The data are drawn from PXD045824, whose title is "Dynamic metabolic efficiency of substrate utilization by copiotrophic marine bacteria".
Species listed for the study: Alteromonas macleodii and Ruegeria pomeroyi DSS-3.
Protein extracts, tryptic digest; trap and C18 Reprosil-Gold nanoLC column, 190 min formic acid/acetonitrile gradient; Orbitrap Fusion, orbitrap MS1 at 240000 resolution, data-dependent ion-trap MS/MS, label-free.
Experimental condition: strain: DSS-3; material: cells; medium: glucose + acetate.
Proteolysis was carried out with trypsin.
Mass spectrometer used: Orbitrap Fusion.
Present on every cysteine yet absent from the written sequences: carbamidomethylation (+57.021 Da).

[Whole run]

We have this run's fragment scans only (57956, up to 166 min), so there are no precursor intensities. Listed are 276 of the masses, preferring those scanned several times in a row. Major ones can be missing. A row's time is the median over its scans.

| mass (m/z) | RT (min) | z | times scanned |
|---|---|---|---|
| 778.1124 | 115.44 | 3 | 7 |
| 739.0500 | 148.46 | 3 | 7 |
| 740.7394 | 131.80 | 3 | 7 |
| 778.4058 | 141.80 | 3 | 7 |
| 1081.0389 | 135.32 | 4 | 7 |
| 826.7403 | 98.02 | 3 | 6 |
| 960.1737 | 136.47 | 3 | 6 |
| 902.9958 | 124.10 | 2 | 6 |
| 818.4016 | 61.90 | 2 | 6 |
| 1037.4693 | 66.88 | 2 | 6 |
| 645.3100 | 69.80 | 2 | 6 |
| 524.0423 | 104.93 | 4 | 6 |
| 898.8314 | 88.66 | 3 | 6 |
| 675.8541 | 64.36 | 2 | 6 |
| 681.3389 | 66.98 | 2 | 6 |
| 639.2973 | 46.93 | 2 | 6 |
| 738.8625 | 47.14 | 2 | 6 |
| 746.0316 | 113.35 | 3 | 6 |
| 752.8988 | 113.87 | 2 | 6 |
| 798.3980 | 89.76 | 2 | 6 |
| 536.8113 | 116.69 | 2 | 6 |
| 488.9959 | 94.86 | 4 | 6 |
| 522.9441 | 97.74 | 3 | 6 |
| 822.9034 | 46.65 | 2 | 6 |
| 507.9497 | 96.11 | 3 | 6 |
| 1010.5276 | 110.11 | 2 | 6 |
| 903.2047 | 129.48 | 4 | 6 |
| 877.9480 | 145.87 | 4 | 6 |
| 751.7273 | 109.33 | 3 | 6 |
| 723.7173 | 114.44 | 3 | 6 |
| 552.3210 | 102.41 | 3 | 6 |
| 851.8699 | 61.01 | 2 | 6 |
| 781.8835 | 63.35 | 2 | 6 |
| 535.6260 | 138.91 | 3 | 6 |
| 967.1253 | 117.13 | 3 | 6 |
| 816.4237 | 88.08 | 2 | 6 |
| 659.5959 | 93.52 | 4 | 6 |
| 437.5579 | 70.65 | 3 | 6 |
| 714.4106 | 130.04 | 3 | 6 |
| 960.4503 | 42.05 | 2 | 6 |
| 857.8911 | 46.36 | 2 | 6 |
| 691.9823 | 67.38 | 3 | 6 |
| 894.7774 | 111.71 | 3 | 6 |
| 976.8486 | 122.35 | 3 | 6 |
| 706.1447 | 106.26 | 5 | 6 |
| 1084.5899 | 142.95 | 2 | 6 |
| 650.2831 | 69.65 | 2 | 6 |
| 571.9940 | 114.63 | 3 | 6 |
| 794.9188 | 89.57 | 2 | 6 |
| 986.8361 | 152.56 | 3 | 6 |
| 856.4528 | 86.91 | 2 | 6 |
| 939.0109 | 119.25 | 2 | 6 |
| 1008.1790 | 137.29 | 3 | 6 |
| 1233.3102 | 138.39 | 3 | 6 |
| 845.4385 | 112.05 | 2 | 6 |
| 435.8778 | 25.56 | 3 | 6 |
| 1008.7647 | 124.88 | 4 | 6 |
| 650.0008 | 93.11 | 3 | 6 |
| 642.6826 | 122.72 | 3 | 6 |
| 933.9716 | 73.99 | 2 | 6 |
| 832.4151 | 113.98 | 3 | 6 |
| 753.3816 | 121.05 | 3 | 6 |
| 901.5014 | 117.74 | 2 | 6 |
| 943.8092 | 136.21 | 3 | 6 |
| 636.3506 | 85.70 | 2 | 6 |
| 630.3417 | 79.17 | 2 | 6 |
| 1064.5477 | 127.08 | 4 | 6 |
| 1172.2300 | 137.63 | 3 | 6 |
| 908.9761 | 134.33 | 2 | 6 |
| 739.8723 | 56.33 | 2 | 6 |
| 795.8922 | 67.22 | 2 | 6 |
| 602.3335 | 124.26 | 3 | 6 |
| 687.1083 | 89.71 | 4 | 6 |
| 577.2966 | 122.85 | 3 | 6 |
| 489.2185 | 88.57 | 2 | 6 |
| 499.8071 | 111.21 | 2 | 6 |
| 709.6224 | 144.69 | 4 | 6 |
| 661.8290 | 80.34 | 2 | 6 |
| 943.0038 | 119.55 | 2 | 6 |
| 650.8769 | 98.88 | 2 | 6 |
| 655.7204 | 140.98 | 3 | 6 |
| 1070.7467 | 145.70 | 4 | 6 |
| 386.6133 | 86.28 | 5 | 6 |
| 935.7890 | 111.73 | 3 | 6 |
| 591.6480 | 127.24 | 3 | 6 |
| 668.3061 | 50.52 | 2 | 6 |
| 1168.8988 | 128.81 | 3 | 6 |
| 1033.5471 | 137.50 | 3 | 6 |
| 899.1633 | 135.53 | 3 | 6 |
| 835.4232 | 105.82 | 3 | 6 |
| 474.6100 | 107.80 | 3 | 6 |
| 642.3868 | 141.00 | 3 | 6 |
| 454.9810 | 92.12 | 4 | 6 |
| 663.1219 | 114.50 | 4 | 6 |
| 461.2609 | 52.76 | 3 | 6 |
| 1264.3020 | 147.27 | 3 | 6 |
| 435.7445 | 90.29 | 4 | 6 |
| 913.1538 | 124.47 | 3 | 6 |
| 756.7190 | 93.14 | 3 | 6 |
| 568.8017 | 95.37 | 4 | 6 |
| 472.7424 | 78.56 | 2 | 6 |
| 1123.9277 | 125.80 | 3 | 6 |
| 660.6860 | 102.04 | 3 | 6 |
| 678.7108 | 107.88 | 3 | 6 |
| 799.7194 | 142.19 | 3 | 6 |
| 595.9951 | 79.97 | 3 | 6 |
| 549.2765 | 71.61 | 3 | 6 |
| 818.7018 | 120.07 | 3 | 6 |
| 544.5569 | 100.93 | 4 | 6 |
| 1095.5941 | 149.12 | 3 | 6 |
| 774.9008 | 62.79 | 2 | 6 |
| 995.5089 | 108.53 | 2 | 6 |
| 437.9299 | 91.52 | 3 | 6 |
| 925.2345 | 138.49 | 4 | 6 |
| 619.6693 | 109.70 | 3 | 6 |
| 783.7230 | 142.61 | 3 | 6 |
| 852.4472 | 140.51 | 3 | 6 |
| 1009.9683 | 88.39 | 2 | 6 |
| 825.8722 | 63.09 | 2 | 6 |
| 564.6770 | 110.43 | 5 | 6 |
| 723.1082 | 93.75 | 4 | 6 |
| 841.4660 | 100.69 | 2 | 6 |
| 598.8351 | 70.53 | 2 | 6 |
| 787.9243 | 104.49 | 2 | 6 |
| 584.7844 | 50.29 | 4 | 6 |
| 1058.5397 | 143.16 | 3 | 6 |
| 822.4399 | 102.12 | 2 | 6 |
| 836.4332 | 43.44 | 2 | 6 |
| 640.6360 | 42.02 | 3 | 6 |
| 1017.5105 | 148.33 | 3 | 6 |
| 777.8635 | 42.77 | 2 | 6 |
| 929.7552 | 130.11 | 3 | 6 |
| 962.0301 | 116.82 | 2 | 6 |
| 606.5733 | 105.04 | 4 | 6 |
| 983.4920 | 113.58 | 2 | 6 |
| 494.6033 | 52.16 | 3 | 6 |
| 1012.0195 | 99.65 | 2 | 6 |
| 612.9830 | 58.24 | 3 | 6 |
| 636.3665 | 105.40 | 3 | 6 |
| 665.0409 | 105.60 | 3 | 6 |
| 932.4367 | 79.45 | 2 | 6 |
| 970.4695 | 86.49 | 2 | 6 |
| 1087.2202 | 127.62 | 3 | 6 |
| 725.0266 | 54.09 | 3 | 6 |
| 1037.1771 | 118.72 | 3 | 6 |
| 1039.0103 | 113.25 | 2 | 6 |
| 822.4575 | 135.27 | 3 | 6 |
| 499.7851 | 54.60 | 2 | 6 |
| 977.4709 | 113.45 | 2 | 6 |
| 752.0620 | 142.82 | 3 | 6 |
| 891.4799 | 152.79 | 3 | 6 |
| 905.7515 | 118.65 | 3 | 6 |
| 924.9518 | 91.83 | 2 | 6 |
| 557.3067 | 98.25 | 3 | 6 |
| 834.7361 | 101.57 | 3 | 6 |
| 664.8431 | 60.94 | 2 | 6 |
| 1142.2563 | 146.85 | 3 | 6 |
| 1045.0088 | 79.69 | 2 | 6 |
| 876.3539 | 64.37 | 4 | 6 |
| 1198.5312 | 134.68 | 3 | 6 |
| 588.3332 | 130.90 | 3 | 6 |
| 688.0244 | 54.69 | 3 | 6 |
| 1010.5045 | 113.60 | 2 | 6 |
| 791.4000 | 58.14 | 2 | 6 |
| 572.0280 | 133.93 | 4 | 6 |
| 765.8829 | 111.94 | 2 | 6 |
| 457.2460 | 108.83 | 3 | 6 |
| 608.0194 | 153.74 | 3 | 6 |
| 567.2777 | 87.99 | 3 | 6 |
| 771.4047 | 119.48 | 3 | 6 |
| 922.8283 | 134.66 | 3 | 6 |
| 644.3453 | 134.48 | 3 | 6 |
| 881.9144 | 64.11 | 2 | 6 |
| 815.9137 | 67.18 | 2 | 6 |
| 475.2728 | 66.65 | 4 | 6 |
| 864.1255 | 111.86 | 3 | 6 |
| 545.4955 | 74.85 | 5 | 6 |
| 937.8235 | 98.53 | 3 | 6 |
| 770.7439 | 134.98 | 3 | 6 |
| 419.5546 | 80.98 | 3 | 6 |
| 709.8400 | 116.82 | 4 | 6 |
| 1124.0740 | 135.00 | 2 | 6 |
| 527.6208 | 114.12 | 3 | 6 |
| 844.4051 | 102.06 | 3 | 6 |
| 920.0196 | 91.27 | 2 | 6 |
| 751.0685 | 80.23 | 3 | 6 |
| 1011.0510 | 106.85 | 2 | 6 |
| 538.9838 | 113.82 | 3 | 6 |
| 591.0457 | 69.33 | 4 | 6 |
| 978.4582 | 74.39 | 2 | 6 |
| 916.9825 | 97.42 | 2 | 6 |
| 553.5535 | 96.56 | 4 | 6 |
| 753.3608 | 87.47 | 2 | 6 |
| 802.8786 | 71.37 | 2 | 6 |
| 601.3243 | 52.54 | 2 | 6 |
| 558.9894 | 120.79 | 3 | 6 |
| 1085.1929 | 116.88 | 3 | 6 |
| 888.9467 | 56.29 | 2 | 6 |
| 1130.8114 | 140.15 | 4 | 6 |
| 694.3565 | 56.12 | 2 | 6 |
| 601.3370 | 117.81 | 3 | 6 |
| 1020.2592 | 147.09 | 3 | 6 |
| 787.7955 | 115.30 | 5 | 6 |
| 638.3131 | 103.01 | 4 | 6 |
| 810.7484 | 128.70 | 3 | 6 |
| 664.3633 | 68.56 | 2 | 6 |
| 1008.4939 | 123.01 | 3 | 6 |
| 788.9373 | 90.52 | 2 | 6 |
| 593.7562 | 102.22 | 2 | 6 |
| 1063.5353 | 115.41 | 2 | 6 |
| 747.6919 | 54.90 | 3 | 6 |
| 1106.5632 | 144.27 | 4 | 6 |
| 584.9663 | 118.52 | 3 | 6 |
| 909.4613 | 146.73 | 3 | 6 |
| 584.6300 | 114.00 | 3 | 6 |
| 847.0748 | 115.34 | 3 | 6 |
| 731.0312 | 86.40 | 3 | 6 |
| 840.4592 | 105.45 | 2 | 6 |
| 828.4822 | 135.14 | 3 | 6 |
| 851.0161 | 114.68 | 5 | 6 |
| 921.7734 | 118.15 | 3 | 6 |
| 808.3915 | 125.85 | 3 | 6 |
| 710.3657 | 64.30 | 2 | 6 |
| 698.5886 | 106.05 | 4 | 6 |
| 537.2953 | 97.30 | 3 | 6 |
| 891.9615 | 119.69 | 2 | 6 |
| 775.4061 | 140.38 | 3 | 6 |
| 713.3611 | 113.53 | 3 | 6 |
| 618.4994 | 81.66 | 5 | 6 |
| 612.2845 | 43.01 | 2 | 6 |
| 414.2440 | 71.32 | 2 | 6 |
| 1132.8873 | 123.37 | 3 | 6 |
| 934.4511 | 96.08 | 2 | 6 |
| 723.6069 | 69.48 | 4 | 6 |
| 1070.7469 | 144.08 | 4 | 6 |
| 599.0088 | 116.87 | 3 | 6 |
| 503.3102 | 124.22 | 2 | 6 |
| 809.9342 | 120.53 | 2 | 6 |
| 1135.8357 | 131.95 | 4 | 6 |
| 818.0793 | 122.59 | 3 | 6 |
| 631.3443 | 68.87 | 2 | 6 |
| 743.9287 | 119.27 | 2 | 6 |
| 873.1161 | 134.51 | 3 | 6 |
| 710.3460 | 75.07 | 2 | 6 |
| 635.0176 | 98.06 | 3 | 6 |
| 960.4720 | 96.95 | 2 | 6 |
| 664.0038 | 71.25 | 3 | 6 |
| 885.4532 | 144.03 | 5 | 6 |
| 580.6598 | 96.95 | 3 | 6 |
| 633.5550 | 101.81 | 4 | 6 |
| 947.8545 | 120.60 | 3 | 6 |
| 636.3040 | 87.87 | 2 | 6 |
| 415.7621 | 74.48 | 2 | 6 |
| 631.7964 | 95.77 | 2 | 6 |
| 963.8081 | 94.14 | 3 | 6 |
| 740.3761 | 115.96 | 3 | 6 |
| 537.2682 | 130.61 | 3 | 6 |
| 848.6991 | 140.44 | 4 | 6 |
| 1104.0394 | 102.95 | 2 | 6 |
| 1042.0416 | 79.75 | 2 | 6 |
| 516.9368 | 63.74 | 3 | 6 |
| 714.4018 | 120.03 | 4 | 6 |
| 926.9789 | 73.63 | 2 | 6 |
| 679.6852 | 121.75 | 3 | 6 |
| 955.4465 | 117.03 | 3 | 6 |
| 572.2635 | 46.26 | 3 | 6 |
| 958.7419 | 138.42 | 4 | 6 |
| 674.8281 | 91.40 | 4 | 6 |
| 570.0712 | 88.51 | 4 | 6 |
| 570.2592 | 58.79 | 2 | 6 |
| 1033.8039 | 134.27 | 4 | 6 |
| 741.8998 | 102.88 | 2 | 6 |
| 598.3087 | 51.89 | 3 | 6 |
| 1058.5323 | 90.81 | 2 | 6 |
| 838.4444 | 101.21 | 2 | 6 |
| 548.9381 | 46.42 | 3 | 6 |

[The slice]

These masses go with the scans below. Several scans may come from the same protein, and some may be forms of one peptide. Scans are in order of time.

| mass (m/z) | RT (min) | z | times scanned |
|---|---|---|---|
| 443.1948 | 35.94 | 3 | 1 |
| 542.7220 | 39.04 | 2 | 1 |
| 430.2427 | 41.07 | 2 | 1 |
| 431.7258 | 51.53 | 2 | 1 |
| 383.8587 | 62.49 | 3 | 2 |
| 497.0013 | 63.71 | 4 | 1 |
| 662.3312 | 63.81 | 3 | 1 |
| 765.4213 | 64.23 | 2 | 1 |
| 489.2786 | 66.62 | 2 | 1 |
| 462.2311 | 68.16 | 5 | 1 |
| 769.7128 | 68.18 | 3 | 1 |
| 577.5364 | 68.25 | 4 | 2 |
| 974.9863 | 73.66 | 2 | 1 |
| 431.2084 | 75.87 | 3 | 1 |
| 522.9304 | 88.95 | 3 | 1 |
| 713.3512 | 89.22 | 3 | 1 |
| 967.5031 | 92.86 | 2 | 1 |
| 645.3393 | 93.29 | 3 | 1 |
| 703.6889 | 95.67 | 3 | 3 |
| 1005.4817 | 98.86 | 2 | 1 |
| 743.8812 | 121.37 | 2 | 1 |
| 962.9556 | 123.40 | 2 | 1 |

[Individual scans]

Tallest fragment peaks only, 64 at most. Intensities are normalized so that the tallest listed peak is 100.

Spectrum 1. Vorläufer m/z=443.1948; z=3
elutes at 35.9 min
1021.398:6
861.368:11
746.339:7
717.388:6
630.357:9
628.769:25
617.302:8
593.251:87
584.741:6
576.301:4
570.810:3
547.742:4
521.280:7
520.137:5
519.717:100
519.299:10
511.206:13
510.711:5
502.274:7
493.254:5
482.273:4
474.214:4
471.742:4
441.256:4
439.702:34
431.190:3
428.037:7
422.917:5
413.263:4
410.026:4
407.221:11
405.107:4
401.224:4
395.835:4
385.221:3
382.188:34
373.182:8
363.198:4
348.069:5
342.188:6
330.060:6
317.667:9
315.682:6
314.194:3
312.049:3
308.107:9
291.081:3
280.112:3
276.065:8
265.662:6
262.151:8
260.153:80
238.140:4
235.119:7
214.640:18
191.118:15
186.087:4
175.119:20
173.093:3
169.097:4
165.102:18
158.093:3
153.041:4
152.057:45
Fragment ions:
158.093  y1-NH3
175.119  y1
260.153  y4^2+
262.151  y2
276.065  int CD
280.112  int FC-CO
308.107  int FC
317.667  y5^2+
373.182  y6-H2O^2+
382.188  y6^2+
395.835  y9^3+
401.224  y3-NH3
405.107  int CDE
431.190  y7-NH3^2+
439.702  y7^2+
502.274  y4-NH3
510.711  y8-H2O^2+
511.206  y8-NH3^2+
519.299  y4
519.717  y8^2+
520.137  int CDED
584.741  y9-NH3^2+
593.251  y9^2+
617.302  y5-NH3
628.769  y10^2+
746.339  y6-NH3
861.368  y7-NH3
1021.398  y8-NH3
Peptide call: AAFCDEDTRSR 99%
Protein: Adenosine deaminase (add, Q5LPC1)

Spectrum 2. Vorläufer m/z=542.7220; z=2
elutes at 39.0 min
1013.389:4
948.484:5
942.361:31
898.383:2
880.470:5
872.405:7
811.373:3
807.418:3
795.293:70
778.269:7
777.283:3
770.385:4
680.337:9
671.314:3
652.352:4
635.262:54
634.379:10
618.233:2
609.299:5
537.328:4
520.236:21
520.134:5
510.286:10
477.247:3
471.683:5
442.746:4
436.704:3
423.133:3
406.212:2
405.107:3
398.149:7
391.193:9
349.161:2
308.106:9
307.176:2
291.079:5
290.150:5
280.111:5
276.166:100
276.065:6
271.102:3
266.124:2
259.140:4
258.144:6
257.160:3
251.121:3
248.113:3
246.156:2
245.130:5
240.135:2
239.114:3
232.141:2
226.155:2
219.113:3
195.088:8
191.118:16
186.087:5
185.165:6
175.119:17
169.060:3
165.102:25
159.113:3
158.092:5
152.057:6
Relative to scan 1, this peptide measures about 243.13 Da lighter. Shared peaks include that scan's y1. Moved by the same mass, divided by the ion's charge: scan 1's y4 to 276.166 (y2 here), y8^2+ to 398.149 (y6^2+ here), y9^2+ to 471.683 (y7^2+ here).
Fragment ions:
158.092  y1-NH3
175.119  y1
191.118  int AF-CO
219.113  int AF
259.140  y2-NH3
276.065  int CD
276.166  y2
280.111  int FC-CO
290.150  b3
308.106  int FC
391.193  y3
398.149  y6^2+
405.107  int CDE
423.133  int FCD
471.683  y7^2+
520.134  int CDED
520.236  y4
618.233  y5-NH3
635.262  y5
777.283  y6-H2O
778.269  y6-NH3
795.293  y6
942.361  y7
1013.389  y8
Peptide call: AAFCDEDTR 99%
Protein: Adenosine deaminase (add, Q5LPC1)
Apparently also in the isolation window: HGATIEAMQK [z=2] - b2 195.088, b3 266.124, y3 406.212, y4 477.247, b6 609.299, b7 680.337, b8 811.373, y9 948.484

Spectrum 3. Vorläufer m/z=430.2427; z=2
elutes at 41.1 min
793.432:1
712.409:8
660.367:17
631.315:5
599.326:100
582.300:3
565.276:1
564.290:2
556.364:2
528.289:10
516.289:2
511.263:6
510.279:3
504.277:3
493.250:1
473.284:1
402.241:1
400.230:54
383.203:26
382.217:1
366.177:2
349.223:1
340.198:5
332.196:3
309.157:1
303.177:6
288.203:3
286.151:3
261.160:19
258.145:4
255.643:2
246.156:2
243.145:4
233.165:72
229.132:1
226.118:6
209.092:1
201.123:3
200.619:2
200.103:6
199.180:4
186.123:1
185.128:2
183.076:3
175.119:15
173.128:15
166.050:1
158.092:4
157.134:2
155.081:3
Fragment ions:
155.081  int PG
157.134  int IA-CO
158.092  y1-NH3
175.119  y1
185.128  int IA
200.103  int AQ
200.619  y4^2+
226.118  int QP
229.132  y2-NH3
233.165  a2
246.156  y2
261.160  b2
286.151  y3-NH3
303.177  y3
332.196  b3
382.217  y4-H2O
383.203  y4-NH3
400.230  y4
511.263  y5-NH3
528.289  y5
582.300  y6-NH3
599.326  y6
712.409  y7
Peptide call: FIAQPGAR 99%
Protein: UDP-3-O-acylglucosamine N-acyltransferase (lpxD, Q5LS40)

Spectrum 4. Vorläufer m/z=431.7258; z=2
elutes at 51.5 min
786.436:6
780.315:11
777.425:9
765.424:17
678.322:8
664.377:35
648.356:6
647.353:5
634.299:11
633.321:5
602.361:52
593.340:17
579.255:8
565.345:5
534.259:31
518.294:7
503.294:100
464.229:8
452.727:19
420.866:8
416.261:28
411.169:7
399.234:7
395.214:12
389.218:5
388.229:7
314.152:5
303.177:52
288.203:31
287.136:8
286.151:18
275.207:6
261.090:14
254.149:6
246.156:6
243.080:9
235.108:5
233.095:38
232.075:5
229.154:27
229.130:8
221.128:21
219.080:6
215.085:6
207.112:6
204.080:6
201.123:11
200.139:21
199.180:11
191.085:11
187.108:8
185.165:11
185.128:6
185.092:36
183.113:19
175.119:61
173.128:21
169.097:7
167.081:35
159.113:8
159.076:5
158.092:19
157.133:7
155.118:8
Fragment ions:
158.092  y1-NH3
159.113  int VS-CO
169.097  int VS-H2O
173.128  int SI-CO
175.119  y1
183.113  int SI-H2O
187.108  int VS
201.123  int SI
229.130  y2-NH3
233.095  a2
243.080  b2-H2O
246.156  y2
261.090  b2
286.151  y3-NH3
303.177  y3
399.234  y4-NH3
416.261  y4
503.294  y5
602.361  y6
Peptide call: EMVSIGAR 99%
Protein: UDP-3-O-acylglucosamine N-acyltransferase (lpxD, Q5LS40)

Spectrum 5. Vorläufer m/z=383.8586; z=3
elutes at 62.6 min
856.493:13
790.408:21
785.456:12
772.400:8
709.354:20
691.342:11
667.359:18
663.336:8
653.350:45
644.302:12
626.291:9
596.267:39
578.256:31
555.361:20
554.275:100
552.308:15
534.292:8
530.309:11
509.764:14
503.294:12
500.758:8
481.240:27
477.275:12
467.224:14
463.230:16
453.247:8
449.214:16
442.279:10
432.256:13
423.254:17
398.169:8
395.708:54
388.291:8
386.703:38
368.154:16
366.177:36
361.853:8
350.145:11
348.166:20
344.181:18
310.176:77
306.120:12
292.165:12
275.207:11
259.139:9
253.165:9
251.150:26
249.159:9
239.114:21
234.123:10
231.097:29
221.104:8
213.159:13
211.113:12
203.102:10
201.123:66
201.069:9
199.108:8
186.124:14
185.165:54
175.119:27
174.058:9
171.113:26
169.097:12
Fragment ions:
292.165  y2-H2O
310.176  y2
344.181  int TEI
350.145  int HTE-H2O
366.177  int DLH
368.154  int HTE
386.703  y6-H2O^2+
395.708  y6^2+
467.224  int DLHT
481.240  int LHTE
500.758  y8-H2O^2+
509.764  y8^2+
534.292  y4-H2O
552.308  y4
653.350  y5
772.400  y6-H2O
790.408  y6
Peptide call: MDLHTEIYK 99%
Protein: UDP-3-O-acylglucosamine N-acyltransferase (lpxD, Q5LS40)

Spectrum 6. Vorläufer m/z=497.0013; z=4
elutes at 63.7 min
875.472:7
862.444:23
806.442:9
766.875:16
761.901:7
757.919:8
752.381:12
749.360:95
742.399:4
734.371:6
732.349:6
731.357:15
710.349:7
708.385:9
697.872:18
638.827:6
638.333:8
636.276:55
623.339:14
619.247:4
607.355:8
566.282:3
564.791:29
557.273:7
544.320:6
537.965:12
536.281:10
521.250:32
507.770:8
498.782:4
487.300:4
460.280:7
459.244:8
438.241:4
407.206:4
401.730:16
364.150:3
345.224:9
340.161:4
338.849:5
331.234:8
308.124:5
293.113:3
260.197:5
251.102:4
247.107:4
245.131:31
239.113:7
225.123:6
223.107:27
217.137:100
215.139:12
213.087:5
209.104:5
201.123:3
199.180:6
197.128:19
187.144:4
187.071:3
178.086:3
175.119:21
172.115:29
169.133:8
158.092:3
Fragment ions:
158.092  y1-NH3
175.119  y1
187.144  a2
197.128  b2-H2O
215.139  b2
338.849  y9^3+
340.161  int TTH
345.224  y3
401.730  y7^2+
459.244  y8^2+
507.770  y9^2+
536.281  y10^2+
557.273  y16^3+
564.791  y11^2+
710.349  b7
731.357  y14^2+
766.875  y15^2+
Peptide call: LTTHAGEFGGPDSVRDAVR 99%
Protein: Adenosine deaminase (add, Q5LPC1)
Apparently also in the isolation window: MLIDNTMR [z=2] - b2 245.131, y3 407.206, y4 521.250, y5 636.276, y6 749.360, y7 862.444

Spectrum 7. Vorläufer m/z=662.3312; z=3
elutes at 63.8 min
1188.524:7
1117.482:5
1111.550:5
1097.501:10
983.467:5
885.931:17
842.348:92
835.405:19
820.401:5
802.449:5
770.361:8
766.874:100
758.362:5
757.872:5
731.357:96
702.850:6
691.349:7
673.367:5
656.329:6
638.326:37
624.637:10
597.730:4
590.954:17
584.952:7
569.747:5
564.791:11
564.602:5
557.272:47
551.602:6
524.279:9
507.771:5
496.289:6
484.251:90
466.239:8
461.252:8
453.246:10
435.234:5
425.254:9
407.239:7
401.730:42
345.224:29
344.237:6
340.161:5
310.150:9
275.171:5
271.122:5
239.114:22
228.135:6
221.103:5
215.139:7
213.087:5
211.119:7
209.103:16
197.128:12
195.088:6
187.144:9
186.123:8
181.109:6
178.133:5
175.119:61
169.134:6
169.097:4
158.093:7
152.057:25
The same neutral mass as scan 6, in a different charge state and at about the same time. Shared peaks include that scan's y1, y3, y7^2+, y9^2+, y11^2+, y14^2+, y15^2+ and y16^3+.
Fragment ions:
158.093  y1-NH3
175.119  y1
181.109  int HA-CO
187.144  a2
197.128  b2-H2O
209.103  int HA
211.119  int TH-CO
213.087  int PD
215.139  b2
221.103  int TH-H2O
239.114  int TH
310.150  int THA
340.161  int TTH
345.224  y3
401.730  y7^2+
435.234  b4-H2O
453.246  b4
496.289  a5
507.771  y9^2+
524.279  b5
557.272  y16^3+
564.791  y11^2+
590.954  y17^3+
624.637  y18^3+
638.326  y12^2+
656.329  precursor-H2O^3+
702.850  y13^2+
731.357  y14^2+
757.872  y15-H2O^2+
758.362  y15-NH3^2+
766.874  y15^2+
802.449  y7
835.405  y16^2+
885.931  y17^2+
1111.550  y11-NH3
Peptide call: LTTHAGEFGGPDSVRDAVR 99%
Protein: Adenosine deaminase (add, Q5LPC1)

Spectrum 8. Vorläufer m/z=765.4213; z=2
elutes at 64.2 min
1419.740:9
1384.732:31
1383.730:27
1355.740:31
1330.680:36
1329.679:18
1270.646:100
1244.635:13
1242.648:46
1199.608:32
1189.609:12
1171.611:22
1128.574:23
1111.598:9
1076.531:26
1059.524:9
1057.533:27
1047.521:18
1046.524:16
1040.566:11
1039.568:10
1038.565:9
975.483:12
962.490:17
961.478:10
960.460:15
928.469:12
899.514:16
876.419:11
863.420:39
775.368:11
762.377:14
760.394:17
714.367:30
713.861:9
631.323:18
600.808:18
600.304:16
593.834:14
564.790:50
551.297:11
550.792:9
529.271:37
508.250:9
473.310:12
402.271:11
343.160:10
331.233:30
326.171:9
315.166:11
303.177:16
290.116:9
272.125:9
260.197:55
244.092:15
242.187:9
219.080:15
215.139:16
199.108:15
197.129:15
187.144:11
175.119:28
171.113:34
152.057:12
Fragment ions: no assignments
Peptide call: no peptide assigned
Part of the spectrum fits: TPPSVASIATQGDGAR [z=2] - y1 175.119, b2 199.108, y3 303.177, y8 775.368, y10 975.483, y11 1046.524, y14 1329.679

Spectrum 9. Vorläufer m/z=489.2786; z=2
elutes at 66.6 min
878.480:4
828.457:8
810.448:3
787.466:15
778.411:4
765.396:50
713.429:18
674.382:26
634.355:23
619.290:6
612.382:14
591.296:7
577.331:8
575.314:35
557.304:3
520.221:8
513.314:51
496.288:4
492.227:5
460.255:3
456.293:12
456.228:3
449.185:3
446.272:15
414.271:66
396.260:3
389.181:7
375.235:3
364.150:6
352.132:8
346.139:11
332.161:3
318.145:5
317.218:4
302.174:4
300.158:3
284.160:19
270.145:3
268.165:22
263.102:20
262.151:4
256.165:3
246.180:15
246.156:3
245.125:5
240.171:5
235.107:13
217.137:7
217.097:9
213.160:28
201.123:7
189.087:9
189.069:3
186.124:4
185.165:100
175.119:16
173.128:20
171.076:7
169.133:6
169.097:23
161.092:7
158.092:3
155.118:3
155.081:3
Fragment ions:
185.165  a2
213.160  b2
246.180  y2
268.165  int PAV
317.218  y3
318.145  int GYP
332.161  int YPA
352.132  int MGY
389.181  int GYPA
396.260  y4-H2O
414.271  y4
449.185  int MGYP
577.331  y5
634.355  y6
765.396  y7
878.480  y8
Peptide call: VIMGYPAVK 99%
Protein: UDP-3-O-acylglucosamine N-acyltransferase (lpxD, Q5LS40)
Apparently also in the isolation window: STLVEAISR [z=2] - y1 175.119, b2 189.087, y2 262.151, y3 375.235, y4 446.272, y5 575.314, y6 674.382, y7 787.466

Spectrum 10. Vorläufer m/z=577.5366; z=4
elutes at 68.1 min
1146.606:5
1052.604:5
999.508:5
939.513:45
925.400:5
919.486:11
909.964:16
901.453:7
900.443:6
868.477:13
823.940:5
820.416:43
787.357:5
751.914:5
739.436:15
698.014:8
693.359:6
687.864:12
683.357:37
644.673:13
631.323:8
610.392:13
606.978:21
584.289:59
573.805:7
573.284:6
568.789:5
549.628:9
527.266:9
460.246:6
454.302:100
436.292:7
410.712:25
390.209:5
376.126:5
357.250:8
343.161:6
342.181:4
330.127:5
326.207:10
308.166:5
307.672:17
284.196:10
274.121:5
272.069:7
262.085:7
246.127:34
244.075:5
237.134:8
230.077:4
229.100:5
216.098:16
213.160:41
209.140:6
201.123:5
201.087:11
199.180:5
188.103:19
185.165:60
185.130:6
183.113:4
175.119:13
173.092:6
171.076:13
Fragment ions:
175.119  y1
188.103  a2
209.140  int VH-CO
216.098  b2
230.077  int DN
237.134  int VH
244.075  int TC-H2O
246.127  int CI-CO
262.085  int TC
274.121  int CI
342.181  y6^2+
343.161  int LDN
376.126  b3
390.209  y3
410.712  y7^2+
460.246  y8^2+
527.266  y4
549.628  y15^3+
573.284  precursor-NH3^4+
573.805  y10^2+
584.289  y5
606.978  y17^3+
631.323  y11^2+
644.673  y18^3+
683.357  y6
687.864  y12^2+
698.014  y19^3+
751.914  y13^2+
820.416  y7
823.940  y15^2+
901.453  y17-NH3^2+
909.964  y17^2+
919.486  y8
1146.606  y10
Peptide call: NTCIGDGSKLDNLVHVGHNTR 99%
Protein: UDP-3-O-acylglucosamine N-acyltransferase (lpxD, Q5LS40)
Apparently also in the isolation window: VLAEEGVPPLK [z=2] - b2 213.160, b3 284.196, y3 357.250, y4 454.302, y6 610.392, y7 739.436, y8 868.477, y9 939.513, y10 1052.604

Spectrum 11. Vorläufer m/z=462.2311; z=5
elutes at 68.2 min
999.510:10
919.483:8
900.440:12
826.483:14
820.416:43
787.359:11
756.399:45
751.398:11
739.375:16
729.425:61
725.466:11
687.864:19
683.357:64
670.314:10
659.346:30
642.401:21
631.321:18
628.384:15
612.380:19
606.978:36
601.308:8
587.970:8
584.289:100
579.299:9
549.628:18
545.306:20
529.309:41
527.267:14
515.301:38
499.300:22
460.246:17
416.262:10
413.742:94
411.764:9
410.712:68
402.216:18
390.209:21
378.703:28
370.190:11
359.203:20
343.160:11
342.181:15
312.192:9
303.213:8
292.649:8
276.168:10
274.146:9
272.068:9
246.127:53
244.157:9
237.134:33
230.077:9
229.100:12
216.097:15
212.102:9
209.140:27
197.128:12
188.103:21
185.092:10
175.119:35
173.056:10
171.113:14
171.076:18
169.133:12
The same neutral mass as scan 10, at another charge and at about the same time. The peaks in common include that scan's y7, y7^2+, y8, y8^2+, y11^2+, y12^2+, y15^3+ and y17^3+.
Fragment ions:
175.119  y1
188.103  a2
216.097  b2
230.077  int GDG
274.146  y7^3+
276.168  y2
292.649  y5^2+
342.181  y6^2+
343.160  int LDN
390.209  y3
410.712  y7^2+
460.246  y8^2+
527.267  y4
549.628  y15^3+
584.289  y5
587.970  y16^3+
606.978  y17^3+
631.321  y11^2+
683.357  y6
687.864  y12^2+
820.416  y7
919.483  y8
Peptide call: NTCIGDGSKLDNLVHVGHNTR 99%
Protein: UDP-3-O-acylglucosamine N-acyltransferase (lpxD, Q5LS40)

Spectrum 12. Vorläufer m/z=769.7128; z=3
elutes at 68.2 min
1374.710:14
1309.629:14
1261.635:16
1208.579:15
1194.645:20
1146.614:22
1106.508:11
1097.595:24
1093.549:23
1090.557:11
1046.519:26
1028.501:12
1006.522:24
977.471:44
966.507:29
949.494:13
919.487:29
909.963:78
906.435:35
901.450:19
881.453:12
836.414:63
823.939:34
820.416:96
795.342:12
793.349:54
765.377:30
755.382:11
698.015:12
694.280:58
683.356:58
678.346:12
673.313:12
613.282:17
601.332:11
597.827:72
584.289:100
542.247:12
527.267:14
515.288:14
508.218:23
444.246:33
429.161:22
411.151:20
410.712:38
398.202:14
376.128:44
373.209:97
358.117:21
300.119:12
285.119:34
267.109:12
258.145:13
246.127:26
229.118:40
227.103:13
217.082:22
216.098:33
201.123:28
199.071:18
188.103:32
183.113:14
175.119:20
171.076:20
The same neutral mass as scan 10, in a different charge state and at about the same time. Recurring here: scan 10's y6, y7, y7^2+, y8, y10, y15^2+, y17^2+ and y19^3+.
Fragment ions:
175.119  y1
188.103  a2
199.071  b2-NH3
201.123  int LD-CO
216.098  b2
229.118  int LD
358.117  b3-H2O
376.128  b3
410.712  y7^2+
444.246  int SKLD
527.267  y4
584.289  y5
683.356  y6
698.015  y19^3+
820.416  y7
823.939  y15^2+
881.453  y16^2+
901.450  y17-NH3^2+
909.963  y17^2+
919.487  y8
966.507  y18^2+
1046.519  y19^2+
1146.614  y10
1261.635  y11
Peptide call: NTCIGDGSKLDNLVHVGHNTR 99%
Protein: UDP-3-O-acylglucosamine N-acyltransferase (lpxD, Q5LS40)

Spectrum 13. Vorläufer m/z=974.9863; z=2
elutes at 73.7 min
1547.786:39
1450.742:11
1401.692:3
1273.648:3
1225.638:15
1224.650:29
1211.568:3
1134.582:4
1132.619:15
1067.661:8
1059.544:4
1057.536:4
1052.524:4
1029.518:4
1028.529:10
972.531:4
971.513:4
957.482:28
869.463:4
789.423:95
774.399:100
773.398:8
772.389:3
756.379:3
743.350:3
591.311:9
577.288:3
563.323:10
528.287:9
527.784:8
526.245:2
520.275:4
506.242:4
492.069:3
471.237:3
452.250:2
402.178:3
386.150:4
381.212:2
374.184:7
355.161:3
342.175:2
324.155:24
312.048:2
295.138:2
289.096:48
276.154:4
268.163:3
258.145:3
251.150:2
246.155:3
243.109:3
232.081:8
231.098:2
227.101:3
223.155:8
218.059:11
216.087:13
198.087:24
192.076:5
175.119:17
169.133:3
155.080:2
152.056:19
Fragment ions:
218.059  b2
227.101  int PE
231.098  int TE
258.145  y2-H2O
268.163  int PVA
276.154  y2
289.096  b3
324.155  int PPE
374.184  a4
381.212  int PSPV
402.178  b4
452.250  int PVAPS
506.242  y4
520.275  int PPEPV
577.288  y5
591.311  int PPEPVA
756.379  y7-NH3
773.398  y7
774.399  y15^2+
957.482  y9
1028.529  y10
1224.650  y12
1273.648  b13
1450.742  y14
1547.786  y15
Peptide call: GCALPPEPVAPSPVATEEK 99%
Protein: Lipoprotein, putative (SPO2044, Q5LRT1)

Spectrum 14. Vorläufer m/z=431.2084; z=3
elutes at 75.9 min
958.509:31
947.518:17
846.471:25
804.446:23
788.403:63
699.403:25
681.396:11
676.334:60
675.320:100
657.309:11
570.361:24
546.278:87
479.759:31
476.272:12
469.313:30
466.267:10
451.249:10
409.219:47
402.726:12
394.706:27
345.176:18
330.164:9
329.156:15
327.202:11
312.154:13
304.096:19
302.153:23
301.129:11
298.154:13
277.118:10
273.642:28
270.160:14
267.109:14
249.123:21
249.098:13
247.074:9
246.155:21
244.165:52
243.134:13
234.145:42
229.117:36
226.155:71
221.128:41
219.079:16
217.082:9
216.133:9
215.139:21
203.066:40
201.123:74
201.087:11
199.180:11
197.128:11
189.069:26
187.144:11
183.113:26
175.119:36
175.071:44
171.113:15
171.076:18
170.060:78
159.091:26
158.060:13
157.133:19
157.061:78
Fragment ions:
175.071  a2
175.119  y1
203.066  b2
246.155  y2
273.642  y4^2+
302.153  int MGL
304.096  int DMG
329.156  y5-H2O^2+
394.706  y6^2+
409.219  y3
451.249  y7^2+
479.759  y8^2+
546.278  y4
657.309  y5-H2O
675.320  y5
788.403  y6
958.509  y8
Peptide call: SDMGLIEHYAR 99%
Protein: Acetyltransferase, GNAT family (SPO1987, Q5LRY3)

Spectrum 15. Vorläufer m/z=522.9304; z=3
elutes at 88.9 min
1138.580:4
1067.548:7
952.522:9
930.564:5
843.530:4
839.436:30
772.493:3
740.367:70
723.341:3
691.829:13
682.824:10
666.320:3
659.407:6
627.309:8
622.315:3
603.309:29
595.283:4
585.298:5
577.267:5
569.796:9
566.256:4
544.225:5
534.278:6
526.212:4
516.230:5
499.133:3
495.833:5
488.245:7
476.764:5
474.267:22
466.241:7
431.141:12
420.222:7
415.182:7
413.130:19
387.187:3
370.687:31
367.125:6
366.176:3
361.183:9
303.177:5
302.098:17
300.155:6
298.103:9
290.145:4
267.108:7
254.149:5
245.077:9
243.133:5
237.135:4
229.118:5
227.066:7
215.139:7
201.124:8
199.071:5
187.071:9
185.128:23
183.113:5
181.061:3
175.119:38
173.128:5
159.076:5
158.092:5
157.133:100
Fragment ions:
157.133  a2
158.092  y1-NH3
159.076  int DA-CO
175.119  y1
185.128  b2
187.071  int DA
215.139  int IE-CO
227.066  int ED-H2O
229.118  int DL
237.135  int VH
243.133  int IE
245.077  int ED
267.108  int HE
290.145  y2
300.155  int ADL
302.098  int DAD
361.183  y3
366.176  int VHE
370.687  y6^2+
415.182  int DADL
420.222  y7^2+
431.141  int EDAD
474.267  y4
476.764  y8^2+
534.278  y9^2+
569.796  y10^2+
585.298  y5-H2O
603.309  y5
627.309  y11^2+
682.824  y12-H2O^2+
691.829  y12^2+
723.341  y6-NH3
740.367  y6
839.436  y7
952.522  y8
1067.548  y9
1138.580  y10
Peptide call: AIEDADLVHELADR 99%
Protein: Adenosine deaminase (add, Q5LPC1)
Apparently also in the isolation window: LSALTLNALK [z=2] - b2 201.124, y6 659.407, y7 772.493, y8 843.530, y9 930.564

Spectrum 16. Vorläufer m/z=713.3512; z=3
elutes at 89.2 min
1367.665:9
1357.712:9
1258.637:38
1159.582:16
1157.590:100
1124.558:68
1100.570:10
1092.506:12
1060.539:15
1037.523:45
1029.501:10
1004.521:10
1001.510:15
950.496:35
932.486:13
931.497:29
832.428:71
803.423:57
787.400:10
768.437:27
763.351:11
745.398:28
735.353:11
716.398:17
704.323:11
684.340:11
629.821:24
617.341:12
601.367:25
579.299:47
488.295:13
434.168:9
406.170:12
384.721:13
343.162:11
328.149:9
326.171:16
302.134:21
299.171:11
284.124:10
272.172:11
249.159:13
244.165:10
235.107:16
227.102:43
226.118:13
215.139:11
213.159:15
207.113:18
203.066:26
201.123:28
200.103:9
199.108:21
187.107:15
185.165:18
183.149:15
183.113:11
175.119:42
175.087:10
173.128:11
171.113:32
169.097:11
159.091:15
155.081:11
Fragment ions:
171.113  b2
326.171  int PEV
328.149  int TPE
343.162  b4
488.295  y4
579.299  y11^2+
617.341  y5
629.821  y12^2+
745.398  y7
763.351  b8-H2O
787.400  y15-H2O^2+
832.428  y8
931.497  y9
1060.539  y10
1157.590  y11
1258.637  y12
1357.712  y13
Peptide call: IGGDGFSFVTPEVSGAENARK 90%
Protein: UDP-3-O-acylglucosamine N-acyltransferase (lpxD, Q5LS40)
Apparently also in the isolation window: SDVSSFSDAELLR [z=2] - y1 175.119, b2 203.066, b3 302.134, y5 601.367, y6 716.398, y7 803.423, y8 950.496, y9 1037.523, y10 1124.558

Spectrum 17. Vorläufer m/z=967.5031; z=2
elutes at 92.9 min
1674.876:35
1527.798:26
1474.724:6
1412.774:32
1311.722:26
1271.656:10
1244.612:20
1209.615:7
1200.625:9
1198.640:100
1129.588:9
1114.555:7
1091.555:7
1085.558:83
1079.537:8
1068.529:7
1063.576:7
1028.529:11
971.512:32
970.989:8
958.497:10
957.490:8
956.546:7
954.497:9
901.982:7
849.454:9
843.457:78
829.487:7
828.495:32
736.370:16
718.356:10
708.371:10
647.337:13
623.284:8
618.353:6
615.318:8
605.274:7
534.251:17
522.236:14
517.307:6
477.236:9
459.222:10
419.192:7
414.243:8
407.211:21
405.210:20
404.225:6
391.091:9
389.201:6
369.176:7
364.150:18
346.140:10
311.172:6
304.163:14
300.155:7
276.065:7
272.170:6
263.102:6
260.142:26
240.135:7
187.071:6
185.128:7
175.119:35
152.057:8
Fragment ions:
175.119  y1
260.142  b2
263.102  int FD
304.163  y2
389.201  b3-H2O
405.210  y3
407.211  b3
477.236  int FDTI
522.236  b4
534.251  y4
605.274  b5-H2O
623.284  b5
647.337  y5
708.371  a6
718.356  b6-H2O
736.370  b6
843.457  y7
849.454  b7
901.982  y15^2+
954.497  y8-NH3
958.497  precursor-H2O^2+
971.512  y8
1068.529  y9-NH3
1085.558  y9
1091.555  b9
1198.640  y10
1311.722  y11
1412.774  y12
1527.798  y13
1674.876  y14
Peptide call: MKFDTIINQPVIETER 99%
Protein: Acetyltransferase, GNAT family (SPO1987, Q5LRY3)
Apparently also in the isolation window: YEAPAAEVAQADATGDAGEEQPLTLSAAR [z=3] - b3 364.150, y4 404.225, y5 517.307, y6 618.353, y8 828.495, y9 956.546, y12 1271.656

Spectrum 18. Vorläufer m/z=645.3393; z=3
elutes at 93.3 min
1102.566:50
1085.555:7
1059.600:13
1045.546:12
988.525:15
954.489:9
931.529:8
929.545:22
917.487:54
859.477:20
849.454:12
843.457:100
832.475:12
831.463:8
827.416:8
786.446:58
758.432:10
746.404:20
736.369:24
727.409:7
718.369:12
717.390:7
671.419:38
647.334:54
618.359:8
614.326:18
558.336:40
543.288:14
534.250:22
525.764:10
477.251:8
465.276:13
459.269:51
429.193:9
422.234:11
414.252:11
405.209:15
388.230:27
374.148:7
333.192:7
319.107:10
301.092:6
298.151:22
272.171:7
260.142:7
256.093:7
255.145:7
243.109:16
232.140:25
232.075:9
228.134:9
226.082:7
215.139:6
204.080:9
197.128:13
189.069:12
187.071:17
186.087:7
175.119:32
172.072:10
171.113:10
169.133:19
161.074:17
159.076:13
Same neutral mass as scan 17, in a different charge state and at about the same time. Recurring here: that scan's b6, b7, y1, y3, y4, y5, y7 and y9.
Fragment ions:
175.119  y1
260.142  b2
405.209  y3
422.234  y7^2+
477.251  y8-H2O^2+
534.250  y4
543.288  y9^2+
647.334  y5
736.369  b6
746.404  y6
843.457  y7
849.454  b7
954.489  y8-NH3
1085.555  y9
Peptide call: MKFDTIINQPVIETER 99%
Protein: Acetyltransferase, GNAT family (SPO1987, Q5LRY3)
Apparently also in the isolation window: GMGGAMDLVAGVGR [z=2] - b2 189.069, y2 232.140, b5 374.148, y4 388.230, y5 459.269, y6 558.336, y7 671.419, y8 786.446, y9 917.487, y10 988.525, y11 1045.546, y12 1102.566

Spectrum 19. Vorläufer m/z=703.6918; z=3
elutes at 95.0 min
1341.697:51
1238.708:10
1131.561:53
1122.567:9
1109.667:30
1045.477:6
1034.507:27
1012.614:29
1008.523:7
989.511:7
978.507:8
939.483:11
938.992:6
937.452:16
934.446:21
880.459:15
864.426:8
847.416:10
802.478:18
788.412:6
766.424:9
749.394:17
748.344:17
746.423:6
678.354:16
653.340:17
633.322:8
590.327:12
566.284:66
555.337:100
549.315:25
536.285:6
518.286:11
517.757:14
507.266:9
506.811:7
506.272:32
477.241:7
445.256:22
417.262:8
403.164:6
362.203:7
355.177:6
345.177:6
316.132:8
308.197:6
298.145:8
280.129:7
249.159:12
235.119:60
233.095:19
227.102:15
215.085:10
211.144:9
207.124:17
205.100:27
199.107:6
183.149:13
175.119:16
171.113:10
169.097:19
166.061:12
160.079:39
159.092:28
Fragment ions:
175.119  y1
205.100  a2
215.085  b2-H2O
233.095  b2
308.197  int PLP
316.132  b3-H2O
403.164  b4-H2O
445.256  int IPHP
517.757  y10^2+
549.315  y5
566.284  y11^2+
678.354  y6
749.394  y7
788.412  y15^2+
847.416  b8-H2O
937.452  y9
938.992  y18^2+
978.507  b9
989.511  y19^2+
1034.507  y10
1131.561  y11
1341.697  y13
Peptide call: MTTSIPHPLPPGMAEGFVAR 99%
Protein: Acetyltransferase, GNAT family (SPO1987, Q5LRY3)
Apparently also in the isolation window: VALNQNLFPAYR [z=2] - b2 171.113, y4 506.272, y5 653.340, y6 766.424, y8 1008.523, y9 1122.567

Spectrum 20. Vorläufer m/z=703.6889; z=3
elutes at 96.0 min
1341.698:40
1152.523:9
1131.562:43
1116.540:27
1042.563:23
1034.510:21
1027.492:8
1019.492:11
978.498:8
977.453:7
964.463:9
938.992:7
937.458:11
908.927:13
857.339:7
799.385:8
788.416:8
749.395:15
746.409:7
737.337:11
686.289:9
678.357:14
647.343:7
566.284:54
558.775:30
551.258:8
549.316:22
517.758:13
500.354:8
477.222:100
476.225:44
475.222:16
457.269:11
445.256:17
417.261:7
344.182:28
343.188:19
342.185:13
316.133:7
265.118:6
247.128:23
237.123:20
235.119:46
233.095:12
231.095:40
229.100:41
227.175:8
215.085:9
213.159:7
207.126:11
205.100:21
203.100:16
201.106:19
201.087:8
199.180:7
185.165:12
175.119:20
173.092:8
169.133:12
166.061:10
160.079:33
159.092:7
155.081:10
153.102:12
Same precursor as scan 19. The peaks in common include scan 19's y9, y10, y10^2+, y11, y11^2+, y13, y15^2+ and y18^2+.
Fragment ions:
175.119  y1
205.100  a2
215.085  b2-H2O
233.095  b2
316.133  b3-H2O
445.256  int IPHP
517.758  y10^2+
549.316  y5
566.284  y11^2+
678.357  y6
749.395  y7
788.416  y15^2+
937.458  y9
938.992  y18^2+
1034.510  y10
1131.562  y11
1341.698  y13
Peptide call: MTTSIPHPLPPGMAEGFVAR 99%
Protein: Acetyltransferase, GNAT family (SPO1987, Q5LRY3)

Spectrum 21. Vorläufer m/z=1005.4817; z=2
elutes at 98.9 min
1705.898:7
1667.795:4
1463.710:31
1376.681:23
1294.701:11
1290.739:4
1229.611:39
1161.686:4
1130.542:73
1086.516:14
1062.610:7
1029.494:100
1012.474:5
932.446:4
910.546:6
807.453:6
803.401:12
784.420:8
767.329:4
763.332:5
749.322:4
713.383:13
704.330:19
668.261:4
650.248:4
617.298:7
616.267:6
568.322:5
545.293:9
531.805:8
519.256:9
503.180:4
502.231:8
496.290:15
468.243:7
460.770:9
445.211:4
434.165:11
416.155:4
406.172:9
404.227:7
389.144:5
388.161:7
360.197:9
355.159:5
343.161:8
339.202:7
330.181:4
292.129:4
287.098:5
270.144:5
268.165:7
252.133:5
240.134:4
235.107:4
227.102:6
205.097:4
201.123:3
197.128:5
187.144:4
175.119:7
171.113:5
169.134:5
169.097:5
Relative to scan 16, the neutral mass is about 128.08 Da lighter. Shared peaks include scan 16's b2 and b4. Moved by the same mass: that scan's y8 to 704.330 (y7 here), y9 to 803.401 (y8 here), y10 to 932.446 (y9 here), y11 to 1029.494 (y10 here), y12 to 1130.542 (y11 here).
Fragment ions:
171.113  b2
175.119  y1
201.123  int VT
205.097  int GF
227.102  int PE
235.107  int FS
287.098  int GGDG
292.129  int GFS
343.161  b4
360.197  y3
616.267  b7-H2O
617.298  y6
704.330  y7
803.401  y8
932.446  y9
1012.474  y10-NH3
1029.494  y10
1130.542  y11
1229.611  y12
1376.681  y13
1463.710  y14
1667.795  y16
Peptide call: IGGDGFSFVTPEVSGAENAR 99%
Protein: UDP-3-O-acylglucosamine N-acyltransferase (lpxD, Q5LS40)

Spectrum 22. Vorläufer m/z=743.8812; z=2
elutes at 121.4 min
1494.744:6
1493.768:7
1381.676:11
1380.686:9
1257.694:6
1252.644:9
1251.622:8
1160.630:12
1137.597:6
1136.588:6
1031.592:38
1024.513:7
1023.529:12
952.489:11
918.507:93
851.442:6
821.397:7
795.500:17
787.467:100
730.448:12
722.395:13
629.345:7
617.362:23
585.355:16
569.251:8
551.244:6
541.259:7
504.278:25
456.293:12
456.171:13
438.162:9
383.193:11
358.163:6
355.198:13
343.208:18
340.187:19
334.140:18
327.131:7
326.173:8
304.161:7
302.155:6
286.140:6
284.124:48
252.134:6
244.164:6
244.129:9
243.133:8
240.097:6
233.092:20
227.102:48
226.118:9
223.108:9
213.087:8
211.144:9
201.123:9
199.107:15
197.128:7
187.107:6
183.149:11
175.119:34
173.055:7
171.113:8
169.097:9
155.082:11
Fragment ions:
155.082  int GP
171.113  int GL
173.055  b2
175.119  y1
199.107  int PE-CO
201.123  int IS
227.102  int PE
243.133  int EL
284.124  int GPE
302.155  int LMG
304.161  y2
327.131  b4
340.187  int PEL
438.162  b5-H2O
456.171  b5
504.278  y4
541.259  a6
551.244  b6-H2O
569.251  b6
617.362  y5
629.345  y11^2+
730.448  y6
787.467  y7
918.507  y8
1031.592  y9
1160.630  y10
1257.694  y11
Peptide call: DGGPELMGLISLER 99%
Protein: Acetyltransferase, GNAT family (SPO1987, Q5LRY3)
Apparently also in the isolation window: YSTPADVLEDLATEHELPAR [z=3] - y3 343.208, y4 456.293, y6 722.395, y7 851.442, y8 952.489

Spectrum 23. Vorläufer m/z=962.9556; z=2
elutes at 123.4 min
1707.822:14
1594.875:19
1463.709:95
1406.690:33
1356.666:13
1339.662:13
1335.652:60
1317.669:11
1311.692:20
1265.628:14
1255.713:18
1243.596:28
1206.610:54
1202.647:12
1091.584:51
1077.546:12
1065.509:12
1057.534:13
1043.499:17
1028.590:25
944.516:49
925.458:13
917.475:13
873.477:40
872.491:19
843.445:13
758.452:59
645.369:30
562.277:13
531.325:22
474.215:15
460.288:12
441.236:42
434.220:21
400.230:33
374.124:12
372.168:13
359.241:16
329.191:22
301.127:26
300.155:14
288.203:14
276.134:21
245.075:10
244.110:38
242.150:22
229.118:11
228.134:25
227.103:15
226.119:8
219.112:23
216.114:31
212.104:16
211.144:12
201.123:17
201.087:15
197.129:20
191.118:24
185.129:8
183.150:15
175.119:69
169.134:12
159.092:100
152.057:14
Fragment ions:
159.092  imm W
175.119  y1
185.129  int AL
191.118  a2
201.087  int AE
201.123  int DL-CO
216.114  int GW-CO
219.112  b2
228.134  int LN
229.118  int DL
244.110  int GW
245.075  int ED
276.134  b3
288.203  y2
300.155  int ADL
301.127  int GWG
359.241  y3
372.168  int GWGA
460.288  y4
531.325  y5
645.369  y6
758.452  y7
873.477  y8
944.516  y9
1091.584  y10
1206.610  y11
1335.652  y12
1406.690  y13
1463.709  y14
Peptide call: AFGWGAEDFADLNATALR 90%
Protein: Adenosine deaminase (add, Q5LPC1)

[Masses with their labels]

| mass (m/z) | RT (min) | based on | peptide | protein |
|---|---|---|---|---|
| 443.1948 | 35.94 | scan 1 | AAFCDEDTRSR | add |
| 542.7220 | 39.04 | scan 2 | AAFCDEDTR | add |
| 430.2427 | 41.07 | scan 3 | FIAQPGAR | lpxD |
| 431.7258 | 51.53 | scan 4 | EMVSIGAR | lpxD |
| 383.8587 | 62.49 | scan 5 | MDLHTEIYK | lpxD |
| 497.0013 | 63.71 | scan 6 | LTTHAGEFGGPDSVRDAVR | add |
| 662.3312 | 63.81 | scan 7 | LTTHAGEFGGPDSVRDAVR | add |
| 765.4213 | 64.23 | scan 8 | unlabelled | - |
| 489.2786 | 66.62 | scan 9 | VIMGYPAVK | lpxD |
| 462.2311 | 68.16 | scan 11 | NTCIGDGSKLDNLVHVGHNTR | lpxD |
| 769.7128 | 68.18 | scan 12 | NTCIGDGSKLDNLVHVGHNTR | lpxD |
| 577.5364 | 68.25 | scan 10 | NTCIGDGSKLDNLVHVGHNTR | lpxD |
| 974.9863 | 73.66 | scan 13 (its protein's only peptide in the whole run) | GCALPPEPVAPSPVATEEK | Lipoprotein, putative (Q5LRT1) (rests on one peptide) |
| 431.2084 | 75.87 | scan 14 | SDMGLIEHYAR | Acetyltransferase, GNAT family (Q5LRY3) |
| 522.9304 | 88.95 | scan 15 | AIEDADLVHELADR | add |
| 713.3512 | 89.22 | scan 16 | IGGDGFSFVTPEVSGAENARK | lpxD |
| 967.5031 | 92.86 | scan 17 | MKFDTIINQPVIETER | Acetyltransferase, GNAT family (Q5LRY3) |
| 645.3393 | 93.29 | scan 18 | MKFDTIINQPVIETER | Acetyltransferase, GNAT family (Q5LRY3) |
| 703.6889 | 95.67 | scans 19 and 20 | MTTSIPHPLPPGMAEGFVAR | Acetyltransferase, GNAT family (Q5LRY3) |
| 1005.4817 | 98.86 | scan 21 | IGGDGFSFVTPEVSGAENAR | lpxD |
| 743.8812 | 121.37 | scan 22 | DGGPELMGLISLER | Acetyltransferase, GNAT family (Q5LRY3) |
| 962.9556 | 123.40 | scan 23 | AFGWGAEDFADLNATALR | add |

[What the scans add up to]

- Scans 1, 2, 6, 7, 15 and 23: 5 peptides of Adenosine deaminase (add, Q5LPC1). These scans cover residues 194-212, 225-238 and 297-325 of its 333 residues.
- Scans 3, 4, 5, 9, 10, 11, 12, 16 and 21: 7 peptides of UDP-3-O-acylglucosamine N-acyltransferase (lpxD, Q5LS40). These scans cover residues 157-164, 171-199, 242-262 and 320-337 of its 363 residues.
- Scans 14, 17, 18, 19, 20 and 22: 4 peptides of Acetyltransferase, GNAT family (SPO1987, Q5LRY3). These scans cover residues 1-16, 25-35, 42-61 and 79-92 of its 178 residues.